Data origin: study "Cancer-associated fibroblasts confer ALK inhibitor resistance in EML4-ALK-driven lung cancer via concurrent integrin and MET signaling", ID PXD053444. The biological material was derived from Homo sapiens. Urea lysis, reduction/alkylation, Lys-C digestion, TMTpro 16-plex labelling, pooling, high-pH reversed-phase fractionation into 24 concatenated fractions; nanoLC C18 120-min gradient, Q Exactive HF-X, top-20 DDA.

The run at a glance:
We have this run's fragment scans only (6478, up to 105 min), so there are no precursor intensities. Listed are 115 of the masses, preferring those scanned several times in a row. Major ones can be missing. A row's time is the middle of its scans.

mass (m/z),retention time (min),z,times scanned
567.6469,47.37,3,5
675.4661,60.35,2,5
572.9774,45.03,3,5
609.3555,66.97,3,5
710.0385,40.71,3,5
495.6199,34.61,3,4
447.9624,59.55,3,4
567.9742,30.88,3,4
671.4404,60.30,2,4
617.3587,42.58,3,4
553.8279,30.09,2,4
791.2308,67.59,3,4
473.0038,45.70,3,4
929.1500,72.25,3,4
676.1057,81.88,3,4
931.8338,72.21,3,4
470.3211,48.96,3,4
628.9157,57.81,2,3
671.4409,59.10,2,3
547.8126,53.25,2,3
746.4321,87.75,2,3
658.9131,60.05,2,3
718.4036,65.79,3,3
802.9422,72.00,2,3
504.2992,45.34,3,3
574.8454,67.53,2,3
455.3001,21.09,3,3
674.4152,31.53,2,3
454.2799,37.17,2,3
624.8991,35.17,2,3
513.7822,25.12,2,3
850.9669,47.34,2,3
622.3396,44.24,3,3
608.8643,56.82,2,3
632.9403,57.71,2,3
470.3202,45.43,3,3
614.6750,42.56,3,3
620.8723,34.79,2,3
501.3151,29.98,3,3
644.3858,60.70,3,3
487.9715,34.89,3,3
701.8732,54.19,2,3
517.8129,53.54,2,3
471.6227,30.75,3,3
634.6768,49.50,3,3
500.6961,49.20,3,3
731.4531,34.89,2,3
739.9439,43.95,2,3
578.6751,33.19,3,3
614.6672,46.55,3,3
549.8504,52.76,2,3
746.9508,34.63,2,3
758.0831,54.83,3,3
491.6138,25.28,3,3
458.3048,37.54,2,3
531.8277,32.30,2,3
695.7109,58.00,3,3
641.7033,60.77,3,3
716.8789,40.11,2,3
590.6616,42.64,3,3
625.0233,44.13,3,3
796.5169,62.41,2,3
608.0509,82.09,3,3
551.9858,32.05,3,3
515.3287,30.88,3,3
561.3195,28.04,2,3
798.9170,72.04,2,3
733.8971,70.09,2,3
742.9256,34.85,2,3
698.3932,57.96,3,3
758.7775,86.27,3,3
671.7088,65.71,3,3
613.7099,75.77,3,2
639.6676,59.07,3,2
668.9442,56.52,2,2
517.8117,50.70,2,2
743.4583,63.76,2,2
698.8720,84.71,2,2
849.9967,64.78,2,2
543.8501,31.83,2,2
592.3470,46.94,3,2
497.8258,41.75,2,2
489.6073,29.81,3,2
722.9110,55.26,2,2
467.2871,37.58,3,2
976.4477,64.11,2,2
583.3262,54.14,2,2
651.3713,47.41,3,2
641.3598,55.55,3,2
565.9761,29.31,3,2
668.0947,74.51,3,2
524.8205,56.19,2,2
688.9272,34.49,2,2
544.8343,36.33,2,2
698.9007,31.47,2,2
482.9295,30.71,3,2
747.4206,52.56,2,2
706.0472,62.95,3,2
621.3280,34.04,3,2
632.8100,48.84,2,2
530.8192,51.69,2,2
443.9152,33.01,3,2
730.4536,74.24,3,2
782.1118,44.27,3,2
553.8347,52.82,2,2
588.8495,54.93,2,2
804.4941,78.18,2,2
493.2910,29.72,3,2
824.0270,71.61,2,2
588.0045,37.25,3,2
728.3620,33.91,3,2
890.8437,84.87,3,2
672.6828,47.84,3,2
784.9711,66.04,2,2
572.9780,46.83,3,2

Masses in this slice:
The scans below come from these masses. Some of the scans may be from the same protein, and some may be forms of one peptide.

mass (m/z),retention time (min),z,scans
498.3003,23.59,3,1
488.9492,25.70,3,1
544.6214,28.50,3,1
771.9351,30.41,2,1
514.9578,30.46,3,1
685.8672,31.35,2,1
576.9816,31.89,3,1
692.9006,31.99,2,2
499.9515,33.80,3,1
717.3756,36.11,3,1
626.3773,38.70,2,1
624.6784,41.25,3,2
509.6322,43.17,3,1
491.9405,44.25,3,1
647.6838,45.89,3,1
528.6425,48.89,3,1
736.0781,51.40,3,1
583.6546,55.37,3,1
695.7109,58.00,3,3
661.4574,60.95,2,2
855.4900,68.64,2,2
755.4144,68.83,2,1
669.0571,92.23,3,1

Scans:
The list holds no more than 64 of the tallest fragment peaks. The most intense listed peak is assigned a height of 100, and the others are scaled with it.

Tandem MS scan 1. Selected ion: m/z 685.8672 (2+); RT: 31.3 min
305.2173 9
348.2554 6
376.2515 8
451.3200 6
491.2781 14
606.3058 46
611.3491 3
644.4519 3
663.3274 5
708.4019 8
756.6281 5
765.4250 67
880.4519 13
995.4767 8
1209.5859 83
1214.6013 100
Top hit: [TMTpro]-ADDGPC[Carbamidomethyl]K[TMTpro] (confidence 99%)
What each peak is:
305.2173 9 ?
348.2554 6 a1
376.2515 8 b1
451.3200 6 y1
491.2781 14 b2
606.3058 46 b3
611.3491 3 y2
644.4519 3 ?
663.3274 5 b4
708.4019 8 y3
756.6281 5 ?
765.4250 67 y4
880.4519 13 y5
995.4767 8 y6
1209.5859 83 ?
1214.6013 100 ?

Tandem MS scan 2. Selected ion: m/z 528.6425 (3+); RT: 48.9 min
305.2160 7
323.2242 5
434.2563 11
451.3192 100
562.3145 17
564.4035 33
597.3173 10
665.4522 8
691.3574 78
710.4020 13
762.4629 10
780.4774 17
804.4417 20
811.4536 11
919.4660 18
Top hit: [TMTpro]-EQELDTLK[TMTpro] (confidence 99%)
What each peak is:
305.2160 7 intact tag
323.2242 5 ?
434.2563 11 b1
451.3192 100 y1
562.3145 17 b2
564.4035 33 y2
597.3173 10 ?
665.4522 8 y3
691.3574 78 b3
710.4020 13 ?
762.4629 10 y4-H2O
780.4774 17 y4
804.4417 20 b4
811.4536 11 ?
919.4660 18 b5

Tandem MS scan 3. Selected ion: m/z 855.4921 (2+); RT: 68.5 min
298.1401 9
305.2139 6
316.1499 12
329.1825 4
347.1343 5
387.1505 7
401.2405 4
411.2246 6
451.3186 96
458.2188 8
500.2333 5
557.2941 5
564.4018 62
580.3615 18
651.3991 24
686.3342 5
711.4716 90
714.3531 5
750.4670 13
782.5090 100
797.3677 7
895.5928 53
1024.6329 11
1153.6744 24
Top hit: VESLQEEIAFLK[TMTpro] (confidence 90%)
What each peak is:
298.1401 9 b3-H2O
305.2139 6 intact tag
316.1499 12 b3
329.1825 4 internal-SLQ
347.1343 5 ?
387.1505 7 internal-QEE
401.2405 4 ?
411.2246 6 b4-H2O
451.3186 96 y1
458.2188 8 ?
500.2333 5 internal-LQEE
557.2941 5 b5
564.4018 62 y2
580.3615 18 ?
651.3991 24 ?
686.3342 5 b6
711.4716 90 y3
714.3531 5 ?
750.4670 13 ?
782.5090 100 y4
797.3677 7 b7-H2O
895.5928 53 y5
1024.6329 11 y6
1153.6744 24 y7

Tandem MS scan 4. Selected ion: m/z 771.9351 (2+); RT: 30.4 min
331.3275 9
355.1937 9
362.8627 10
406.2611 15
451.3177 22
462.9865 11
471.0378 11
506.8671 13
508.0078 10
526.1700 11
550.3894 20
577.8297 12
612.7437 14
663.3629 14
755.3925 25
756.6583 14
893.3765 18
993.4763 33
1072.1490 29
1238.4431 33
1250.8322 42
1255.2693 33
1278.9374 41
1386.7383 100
Top hit: [TMTpro]-TQEQSDVK[TMTpro] (confidence 95%)
What each peak is:
331.3275 9 ?
355.1937 9 ?
362.8627 10 ?
406.2611 15 b1
451.3177 22 y1
462.9865 11 ?
471.0378 11 ?
506.8671 13 ?
508.0078 10 ?
526.1700 11 ?
550.3894 20 y2
577.8297 12 ?
612.7437 14 ?
663.3629 14 b3
755.3925 25 ?
756.6583 14 ?
893.3765 18 ?
993.4763 33 b6
1072.1490 29 ?
1238.4431 33 ?
1250.8322 42 ?
1255.2693 33 ?
1278.9374 41 ?
1386.7383 100 ?

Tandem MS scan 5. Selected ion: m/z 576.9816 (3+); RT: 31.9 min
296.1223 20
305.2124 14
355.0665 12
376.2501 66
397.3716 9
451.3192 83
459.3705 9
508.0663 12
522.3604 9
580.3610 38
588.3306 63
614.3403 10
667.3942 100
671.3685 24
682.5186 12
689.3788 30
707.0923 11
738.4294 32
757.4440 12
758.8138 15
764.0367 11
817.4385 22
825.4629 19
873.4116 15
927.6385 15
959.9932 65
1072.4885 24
Top hit: [TMTpro]-APDTQSSASEK[TMTpro] (confidence 99%)
What each peak is:
296.1223 20 ?
305.2124 14 intact tag
355.0665 12 ?
376.2501 66 b1
397.3716 9 ?
451.3192 83 y1
459.3705 9 ?
508.0663 12 ?
522.3604 9 ?
580.3610 38 y2
588.3306 63 b3
614.3403 10 ?
667.3942 100 y3
671.3685 24 b4-H2O
682.5186 12 ?
689.3788 30 b4
707.0923 11 ?
738.4294 32 y4
757.4440 12 ?
758.8138 15 ?
764.0367 11 ?
817.4385 22 b5
825.4629 19 y5
873.4116 15 ?
927.6385 15 ?
959.9932 65 ?
1072.4885 24 ?

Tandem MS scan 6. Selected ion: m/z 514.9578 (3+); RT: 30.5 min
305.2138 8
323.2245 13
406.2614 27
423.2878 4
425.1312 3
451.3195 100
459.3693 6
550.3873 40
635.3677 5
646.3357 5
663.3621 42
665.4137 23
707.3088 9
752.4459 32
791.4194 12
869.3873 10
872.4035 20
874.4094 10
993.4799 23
Same neutral mass as scan 4, in a different charge state and at about the same time. Recurring here: scan 4's b1, b3, b6, y1 and y2.
Top hit: [TMTpro]-TQEQSDVK[TMTpro] (confidence 99%)
What each peak is:
305.2138 8 intact tag
323.2245 13 ?
406.2614 27 b1
423.2878 4 ?
425.1312 3 ?
451.3195 100 y1
459.3693 6 ?
550.3873 40 y2
635.3677 5 a3
646.3357 5 b3-NH3
663.3621 42 b3
665.4137 23 y3
707.3088 9 ?
752.4459 32 y4
791.4194 12 b4
869.3873 10 ?
872.4035 20 ?
874.4094 10 ?
993.4799 23 b6

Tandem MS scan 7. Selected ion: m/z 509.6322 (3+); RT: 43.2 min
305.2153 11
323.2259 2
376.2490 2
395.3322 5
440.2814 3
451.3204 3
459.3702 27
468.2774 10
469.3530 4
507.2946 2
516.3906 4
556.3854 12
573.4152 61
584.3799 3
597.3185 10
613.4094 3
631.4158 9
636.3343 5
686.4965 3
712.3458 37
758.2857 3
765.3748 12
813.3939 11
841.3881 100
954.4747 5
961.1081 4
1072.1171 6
Top hit: no confident match

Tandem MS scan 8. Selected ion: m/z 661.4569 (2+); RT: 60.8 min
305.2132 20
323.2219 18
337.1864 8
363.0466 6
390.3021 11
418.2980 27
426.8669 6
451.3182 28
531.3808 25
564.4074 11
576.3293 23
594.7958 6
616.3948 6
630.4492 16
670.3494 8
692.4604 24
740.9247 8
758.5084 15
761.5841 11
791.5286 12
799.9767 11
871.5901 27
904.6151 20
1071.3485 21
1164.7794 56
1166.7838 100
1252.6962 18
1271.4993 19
Top hit: [TMTpro]-IIGAVLK[TMTpro] (confidence 95%)
What each peak is:
305.2132 20 intact tag
323.2219 18 ?
337.1864 8 ?
363.0466 6 ?
390.3021 11 a1
418.2980 27 b1
426.8669 6 ?
451.3182 28 y1
531.3808 25 b2
564.4074 11 y2
576.3293 23 ?
594.7958 6 ?
616.3948 6 ?
630.4492 16 ?
670.3494 8 ?
692.4604 24 ?
740.9247 8 ?
758.5084 15 b5
761.5841 11 ?
791.5286 12 y5
799.9767 11 ?
871.5901 27 b6
904.6151 20 y6
1071.3485 21 ?
1164.7794 56 ?
1166.7838 100 ?
1252.6962 18 ?
1271.4993 19 ?

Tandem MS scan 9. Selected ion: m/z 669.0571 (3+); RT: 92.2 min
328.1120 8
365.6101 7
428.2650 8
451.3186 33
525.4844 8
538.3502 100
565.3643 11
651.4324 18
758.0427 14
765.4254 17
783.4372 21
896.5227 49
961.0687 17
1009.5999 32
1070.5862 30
Top hit: [TMTpro]-LFMSLLEDTLSK[TMTpro] (confidence 99%)
What each peak is:
328.1120 8 ?
365.6101 7 ?
428.2650 8 ?
451.3186 33 y1
525.4844 8 ?
538.3502 100 y2
565.3643 11 b2
651.4324 18 y3
758.0427 14 ?
765.4254 17 b4-H2O
783.4372 21 b4
896.5227 49 b5
961.0687 17 ?
1009.5999 32 b6
1070.5862 30 ?

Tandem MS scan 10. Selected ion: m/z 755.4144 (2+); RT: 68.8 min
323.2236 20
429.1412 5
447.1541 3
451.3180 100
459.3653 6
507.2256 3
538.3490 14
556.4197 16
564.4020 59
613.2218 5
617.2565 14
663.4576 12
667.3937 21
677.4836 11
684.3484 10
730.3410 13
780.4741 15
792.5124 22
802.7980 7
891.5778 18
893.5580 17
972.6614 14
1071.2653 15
Top hit: [Acetyl]-MESGAVLLESK[TMTpro] (confidence 99%)
What each peak is:
323.2236 20 ?
429.1412 5 b4-H2O
447.1541 3 b4
451.3180 100 y1
459.3653 6 ?
507.2256 3 ?
538.3490 14 y2
556.4197 16 ?
564.4020 59 ?
613.2218 5 ?
617.2565 14 b6
663.4576 12 ?
667.3937 21 y3
677.4836 11 ?
684.3484 10 ?
730.3410 13 b7
780.4741 15 y4
792.5124 22 ?
802.7980 7 ?
891.5778 18 ?
893.5580 17 y5
972.6614 14 ?
1071.2653 15 ?

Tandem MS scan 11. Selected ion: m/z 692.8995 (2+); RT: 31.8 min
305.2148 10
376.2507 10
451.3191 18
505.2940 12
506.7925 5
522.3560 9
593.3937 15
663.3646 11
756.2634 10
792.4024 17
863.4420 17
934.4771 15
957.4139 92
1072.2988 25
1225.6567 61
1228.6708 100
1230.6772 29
Top hit: [TMTpro]-AESAEAAK[TMTpro] (confidence 99%)
What each peak is:
305.2148 10 intact tag
376.2507 10 b1
451.3191 18 y1
505.2940 12 b2
506.7925 5 ?
522.3560 9 y2
593.3937 15 y3
663.3646 11 b4
756.2634 10 ?
792.4024 17 b5
863.4420 17 b6
934.4771 15 b7
957.4139 92 ?
1072.2988 25 ?
1225.6567 61 ?
1228.6708 100 ?
1230.6772 29 ?

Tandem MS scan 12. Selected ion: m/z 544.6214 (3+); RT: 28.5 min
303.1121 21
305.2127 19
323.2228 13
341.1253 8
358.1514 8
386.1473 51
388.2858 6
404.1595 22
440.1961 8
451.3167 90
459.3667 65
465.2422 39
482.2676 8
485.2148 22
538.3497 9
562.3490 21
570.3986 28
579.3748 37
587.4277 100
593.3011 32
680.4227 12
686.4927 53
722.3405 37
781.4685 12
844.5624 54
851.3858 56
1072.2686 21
Top hit: [TMTpro]-C[Carbamidomethyl]QEETTQK[TMTpro] (confidence 99%)
What each peak is:
303.1121 21 ?
305.2127 19 intact tag
323.2228 13 ?
341.1253 8 ?
358.1514 8 ?
386.1473 51 ?
388.2858 6 ?
404.1595 22 ?
440.1961 8 ?
451.3167 90 y1
459.3667 65 ?
465.2422 39 b1
482.2676 8 ?
485.2148 22 ?
538.3497 9 ?
562.3490 21 y2-NH3
570.3986 28 ?
579.3748 37 y2
587.4277 100 ?
593.3011 32 b2
680.4227 12 y3
686.4927 53 ?
722.3405 37 b3
781.4685 12 y4
844.5624 54 ?
851.3858 56 b4
1072.2686 21 ?

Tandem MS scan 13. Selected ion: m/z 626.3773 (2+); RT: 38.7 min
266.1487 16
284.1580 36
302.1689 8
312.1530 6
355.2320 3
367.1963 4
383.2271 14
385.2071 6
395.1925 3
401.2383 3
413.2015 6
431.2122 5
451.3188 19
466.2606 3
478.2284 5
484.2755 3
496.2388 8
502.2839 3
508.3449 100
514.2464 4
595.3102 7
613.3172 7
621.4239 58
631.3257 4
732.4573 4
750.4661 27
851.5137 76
Top hit: VTTVTEIGK[TMTpro] (confidence 99%)
What each peak is:
266.1487 16 ?
284.1580 36 b3-H2O
302.1689 8 b3
312.1530 6 ?
355.2320 3 ?
367.1963 4 ?
383.2271 14 b4-H2O
385.2071 6 ?
395.1925 3 ?
401.2383 3 b4
413.2015 6 ?
431.2122 5 internal-TVTE
451.3188 19 y1
466.2606 3 ?
478.2284 5 ?
484.2755 3 b5-H2O
496.2388 8 ?
502.2839 3 b5
508.3449 100 y2
514.2464 4 ?
595.3102 7 ?
613.3172 7 b6-H2O
621.4239 58 y3
631.3257 4 b6
732.4573 4 y4-H2O
750.4661 27 y4
851.5137 76 y5

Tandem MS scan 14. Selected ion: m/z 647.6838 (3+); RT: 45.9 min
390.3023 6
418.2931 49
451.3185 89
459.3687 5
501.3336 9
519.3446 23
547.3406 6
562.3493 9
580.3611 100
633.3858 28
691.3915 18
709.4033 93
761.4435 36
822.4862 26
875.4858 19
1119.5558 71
Top hit: [TMTpro]-LTNQNDELEEK[TMTpro] (confidence 99%)
What each peak is:
390.3023 6 a1
418.2931 49 b1
451.3185 89 y1
459.3687 5 ?
501.3336 9 b2-H2O
519.3446 23 b2
547.3406 6 ?
562.3493 9 y2-H2O
580.3611 100 y2
633.3858 28 b3
691.3915 18 y3-H2O
709.4033 93 y3
761.4435 36 b4
822.4862 26 y4
875.4858 19 b5
1119.5558 71 b7

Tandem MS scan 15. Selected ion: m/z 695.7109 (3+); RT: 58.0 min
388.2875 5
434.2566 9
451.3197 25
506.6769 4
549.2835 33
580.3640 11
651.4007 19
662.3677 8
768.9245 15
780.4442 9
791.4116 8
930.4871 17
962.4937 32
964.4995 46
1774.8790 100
Top hit: [TMTpro]-EDIERMVQEAEK[TMTpro] (confidence 99%)
What each peak is:
388.2875 5 ?
434.2566 9 b1
451.3197 25 y1
506.6769 4 ?
549.2835 33 b2
580.3640 11 y2
651.4007 19 y3
662.3677 8 b3
768.9245 15 y10++
780.4442 9 y4
791.4116 8 b4
930.4871 17 b5-NH3
962.4937 32 ?
964.4995 46 ?
1774.8790 100 ?

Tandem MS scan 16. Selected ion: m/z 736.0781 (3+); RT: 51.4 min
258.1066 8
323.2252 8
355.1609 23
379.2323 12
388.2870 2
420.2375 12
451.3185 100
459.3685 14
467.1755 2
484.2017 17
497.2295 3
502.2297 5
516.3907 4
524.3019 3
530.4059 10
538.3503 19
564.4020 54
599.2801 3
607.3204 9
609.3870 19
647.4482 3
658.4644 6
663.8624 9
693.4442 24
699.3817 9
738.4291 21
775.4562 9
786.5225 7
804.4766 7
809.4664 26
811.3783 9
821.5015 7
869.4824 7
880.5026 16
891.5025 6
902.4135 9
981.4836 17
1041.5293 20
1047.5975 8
Top hit: [TMTpro]-ELEVHTEALAAEASK[TMTpro] (confidence 99%)
What each peak is:
258.1066 8 ?
323.2252 8 ?
355.1609 23 ?
379.2323 12 ?
388.2870 2 ?
420.2375 12 ?
451.3185 100 y1
459.3685 14 ?
467.1755 2 ?
484.2017 17 ?
497.2295 3 ?
502.2297 5 ?
516.3907 4 ?
524.3019 3 y8-NH3++
530.4059 10 ?
538.3503 19 y2
564.4020 54 ?
599.2801 3 ?
607.3204 9 b8++
609.3870 19 y3
647.4482 3 ?
658.4644 6 ?
663.8624 9 b9++
693.4442 24 ?
699.3817 9 b10++
738.4291 21 y4
775.4562 9 b4
786.5225 7 ?
804.4766 7 ?
809.4664 26 y5
811.3783 9 ?
821.5015 7 ?
869.4824 7 ?
880.5026 16 y6
891.5025 6 ?
902.4135 9 ?
981.4836 17 ?
1041.5293 20 ?
1047.5975 8 y8-NH3

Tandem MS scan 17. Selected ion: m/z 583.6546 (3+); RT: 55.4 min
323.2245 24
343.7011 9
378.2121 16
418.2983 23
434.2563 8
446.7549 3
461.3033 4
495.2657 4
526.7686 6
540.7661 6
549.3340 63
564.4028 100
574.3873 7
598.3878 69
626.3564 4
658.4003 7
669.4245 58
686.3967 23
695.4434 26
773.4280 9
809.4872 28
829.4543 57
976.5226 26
Top hit: [TMTpro]-LMHSFC[Carbamidomethyl]AFK[TMTpro] (confidence 99%)
What each peak is:
323.2245 24 ?
343.7011 9 b3++
378.2121 16 b4-H2O++
418.2983 23 b1
434.2563 8 ?
446.7549 3 ?
461.3033 4 ?
495.2657 4 ?
526.7686 6 ?
540.7661 6 b6++
549.3340 63 b2
564.4028 100 ?
574.3873 7 ?
598.3878 69 y2
626.3564 4 ?
658.4003 7 a3
669.4245 58 y3
686.3967 23 b3
695.4434 26 ?
773.4280 9 b4
809.4872 28 ?
829.4543 57 y4
976.5226 26 y5

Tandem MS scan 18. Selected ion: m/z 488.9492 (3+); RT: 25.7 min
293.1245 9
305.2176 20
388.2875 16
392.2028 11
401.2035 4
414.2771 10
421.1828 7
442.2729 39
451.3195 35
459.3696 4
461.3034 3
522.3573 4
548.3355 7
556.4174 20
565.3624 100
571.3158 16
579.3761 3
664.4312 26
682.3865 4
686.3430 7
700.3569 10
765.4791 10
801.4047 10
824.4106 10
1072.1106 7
Top hit: [TMTpro]-HEETVNK[TMTpro] (confidence 99%)
What each peak is:
293.1245 9 ?
305.2176 20 ?
388.2875 16 ?
392.2028 11 b4-H2O++
401.2035 4 b4++
414.2771 10 a1
421.1828 7 ?
442.2729 39 b1
451.3195 35 y1
459.3696 4 ?
461.3034 3 ?
522.3573 4 ?
548.3355 7 y2-NH3
556.4174 20 ?
565.3624 100 y2
571.3158 16 b2
579.3761 3 ?
664.4312 26 y3
682.3865 4 ?
686.3430 7 ?
700.3569 10 b3
765.4791 10 y4
801.4047 10 b4
824.4106 10 ?
1072.1106 7 ?

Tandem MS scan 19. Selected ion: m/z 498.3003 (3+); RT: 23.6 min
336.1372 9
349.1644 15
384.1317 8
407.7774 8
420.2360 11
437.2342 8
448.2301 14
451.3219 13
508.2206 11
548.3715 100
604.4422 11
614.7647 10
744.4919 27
Top hit: [TMTpro]-DLSEPVPK[TMTpro] (confidence 99%)
What each peak is:
336.1372 9 ?
349.1644 15 ?
384.1317 8 ?
407.7774 8 ?
420.2360 11 b1
437.2342 8 ?
448.2301 14 ?
451.3219 13 y1
508.2206 11 ?
548.3715 100 y2
604.4422 11 ?
614.7647 10 ?
744.4919 27 y4

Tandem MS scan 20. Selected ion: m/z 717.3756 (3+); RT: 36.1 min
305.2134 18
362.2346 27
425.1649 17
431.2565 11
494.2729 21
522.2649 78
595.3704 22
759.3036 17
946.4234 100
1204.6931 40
Top hit: [TMTpro]-GC[Carbamidomethyl]PPDDIENPRGSK[TMTpro] (confidence 90%)
What each peak is:
305.2134 18 intact tag
362.2346 27 b1
425.1649 17 internal-PPDD
431.2565 11 ?
494.2729 21 a2
522.2649 78 b2
595.3704 22 y3
759.3036 17 ?
946.4234 100 b6
1204.6931 40 y8

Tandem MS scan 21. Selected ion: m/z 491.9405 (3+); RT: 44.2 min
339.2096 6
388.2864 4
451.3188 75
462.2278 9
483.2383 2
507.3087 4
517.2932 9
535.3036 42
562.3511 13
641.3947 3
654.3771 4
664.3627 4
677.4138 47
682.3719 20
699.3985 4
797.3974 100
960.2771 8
Top hit: [TMTpro]-ETFDPEK[TMTpro] (confidence 95%)
What each peak is:
339.2096 6 y3++
388.2864 4 ?
451.3188 75 y1
462.2278 9 ?
483.2383 2 ?
507.3087 4 a2
517.2932 9 b2-H2O
535.3036 42 b2
562.3511 13 y2-H2O
641.3947 3 ?
654.3771 4 a3
664.3627 4 b3-H2O
677.4138 47 y3
682.3719 20 b3
699.3985 4 ?
797.3974 100 b4
960.2771 8 ?

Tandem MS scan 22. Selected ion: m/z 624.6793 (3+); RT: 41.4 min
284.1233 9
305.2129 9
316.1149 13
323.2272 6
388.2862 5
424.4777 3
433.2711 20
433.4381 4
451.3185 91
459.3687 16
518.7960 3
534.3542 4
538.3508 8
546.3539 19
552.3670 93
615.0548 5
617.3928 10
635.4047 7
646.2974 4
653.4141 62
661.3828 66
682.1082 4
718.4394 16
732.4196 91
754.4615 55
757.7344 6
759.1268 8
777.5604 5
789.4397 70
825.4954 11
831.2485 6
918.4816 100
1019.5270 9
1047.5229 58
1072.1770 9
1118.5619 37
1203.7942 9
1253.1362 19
Top hit: [TMTpro]-QLDAGEEATTTK[TMTpro] (confidence 99%)
What each peak is:
284.1233 9 ?
305.2129 9 intact tag
316.1149 13 internal-GEE
323.2272 6 ?
388.2862 5 ?
424.4777 3 ?
433.2711 20 b1
433.4381 4 ?
451.3185 91 y1
459.3687 16 ?
518.7960 3 ?
534.3542 4 y2-H2O
538.3508 8 ?
546.3539 19 b2
552.3670 93 y2
615.0548 5 ?
617.3928 10 ?
635.4047 7 y3-H2O
646.2974 4 ?
653.4141 62 y3
661.3828 66 b3
682.1082 4 ?
718.4394 16 ?
732.4196 91 b4
754.4615 55 y4
757.7344 6 ?
759.1268 8 ?
777.5604 5 ?
789.4397 70 b5
825.4954 11 y5
831.2485 6 ?
918.4816 100 b6
1019.5270 9 a7
1047.5229 58 b7
1072.1770 9 ?
1118.5619 37 b8
1203.7942 9 ?
1253.1362 19 ?

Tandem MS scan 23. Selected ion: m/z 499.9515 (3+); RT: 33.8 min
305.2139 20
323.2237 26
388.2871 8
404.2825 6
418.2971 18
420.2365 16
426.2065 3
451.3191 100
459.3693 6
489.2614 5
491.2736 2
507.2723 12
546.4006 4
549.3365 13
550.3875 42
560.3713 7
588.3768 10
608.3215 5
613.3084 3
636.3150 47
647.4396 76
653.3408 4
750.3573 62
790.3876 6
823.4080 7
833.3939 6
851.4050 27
Top hit: [TMTpro]-DSENTPVK[TMTpro] (confidence 99%)
What each peak is:
305.2139 20 intact tag
323.2237 26 ?
388.2871 8 ?
404.2825 6 ?
418.2971 18 ?
420.2365 16 b1
426.2065 3 ?
451.3191 100 y1
459.3693 6 ?
489.2614 5 b2-H2O
491.2736 2 ?
507.2723 12 b2
546.4006 4 ?
549.3365 13 ?
550.3875 42 y2
560.3713 7 ?
588.3768 10 ?
608.3215 5 a3
613.3084 3 ?
636.3150 47 b3
647.4396 76 y3
653.3408 4 ?
750.3573 62 b4
790.3876 6 ?
823.4080 7 a5
833.3939 6 b5-H2O
851.4050 27 b5

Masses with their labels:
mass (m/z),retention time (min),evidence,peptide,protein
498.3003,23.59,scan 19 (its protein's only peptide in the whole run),[TMTpro]-DLSEPVPK[TMTpro],BACH2 (rests on one peptide)
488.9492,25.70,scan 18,[TMTpro]-HEETVNK[TMTpro],TMF1
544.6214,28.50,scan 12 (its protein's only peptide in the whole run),[TMTpro]-C[Carbamidomethyl]QEETTQK[TMTpro],DAB2IP (rests on one peptide)
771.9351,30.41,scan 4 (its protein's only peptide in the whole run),[TMTpro]-TQEQSDVK[TMTpro],SLC39A10 (rests on one peptide)
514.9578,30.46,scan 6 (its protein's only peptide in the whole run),[TMTpro]-TQEQSDVK[TMTpro],SLC39A10 (rests on one peptide)
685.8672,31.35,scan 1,[TMTpro]-ADDGPC[Carbamidomethyl]K[TMTpro],TFPI
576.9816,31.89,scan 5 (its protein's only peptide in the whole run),[TMTpro]-APDTQSSASEK[TMTpro],UTP23 (rests on one peptide)
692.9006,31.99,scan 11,[TMTpro]-AESAEAAK[TMTpro],GBP2
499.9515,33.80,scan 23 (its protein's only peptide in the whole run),[TMTpro]-DSENTPVK[TMTpro],SMARCC1 (rests on one peptide)
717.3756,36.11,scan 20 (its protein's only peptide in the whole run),[TMTpro]-GC[Carbamidomethyl]PPDDIENPRGSK[TMTpro],ITGB1 (rests on one peptide)
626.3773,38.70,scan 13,VTTVTEIGK[TMTpro],COPA
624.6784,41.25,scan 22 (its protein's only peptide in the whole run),[TMTpro]-QLDAGEEATTTK[TMTpro],P4HA2 (rests on one peptide)
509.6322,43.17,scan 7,unknown,-
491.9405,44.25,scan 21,[TMTpro]-ETFDPEK[TMTpro],COPA
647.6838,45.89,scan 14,[TMTpro]-LTNQNDELEEK[TMTpro],TMF1
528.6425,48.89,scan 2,[TMTpro]-EQELDTLK[TMTpro],TOP2A
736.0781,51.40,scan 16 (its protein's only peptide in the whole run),[TMTpro]-ELEVHTEALAAEASK[TMTpro],CDC42BPA (rests on one peptide)
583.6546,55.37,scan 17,[TMTpro]-LMHSFC[Carbamidomethyl]AFK[TMTpro],TFPI
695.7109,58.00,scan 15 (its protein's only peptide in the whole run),[TMTpro]-EDIERMVQEAEK[TMTpro],HSPA8 (rests on one peptide)
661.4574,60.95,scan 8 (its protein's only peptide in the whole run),[TMTpro]-IIGAVLK[TMTpro],OR6N2 (rests on one peptide)
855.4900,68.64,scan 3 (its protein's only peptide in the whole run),VESLQEEIAFLK[TMTpro],VIM (rests on one peptide)
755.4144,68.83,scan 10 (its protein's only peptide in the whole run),[Acetyl]-MESGAVLLESK[TMTpro],GZF1 (rests on one peptide)
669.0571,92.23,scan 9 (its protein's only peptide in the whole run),[TMTpro]-LFMSLLEDTLSK[TMTpro],USP48 (rests on one peptide)

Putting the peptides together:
- Scans 1 and 17: 2 peptides of Tissue factor pathway inhibitor (TFPI, P10646). These scans cover residues 49-64 of its 304 residues.
- Scans 13 and 21: 2 peptides of Coatomer subunit alpha (COPA, P53621). These scans cover residues 776-782 and 1203-1211 of its 1224 residues.
- Scans 14 and 18: 2 peptides of TATA element modulatory factor (TMF1, P82094). These scans cover residues 177-183 and 1024-1034 of its 1093 residues.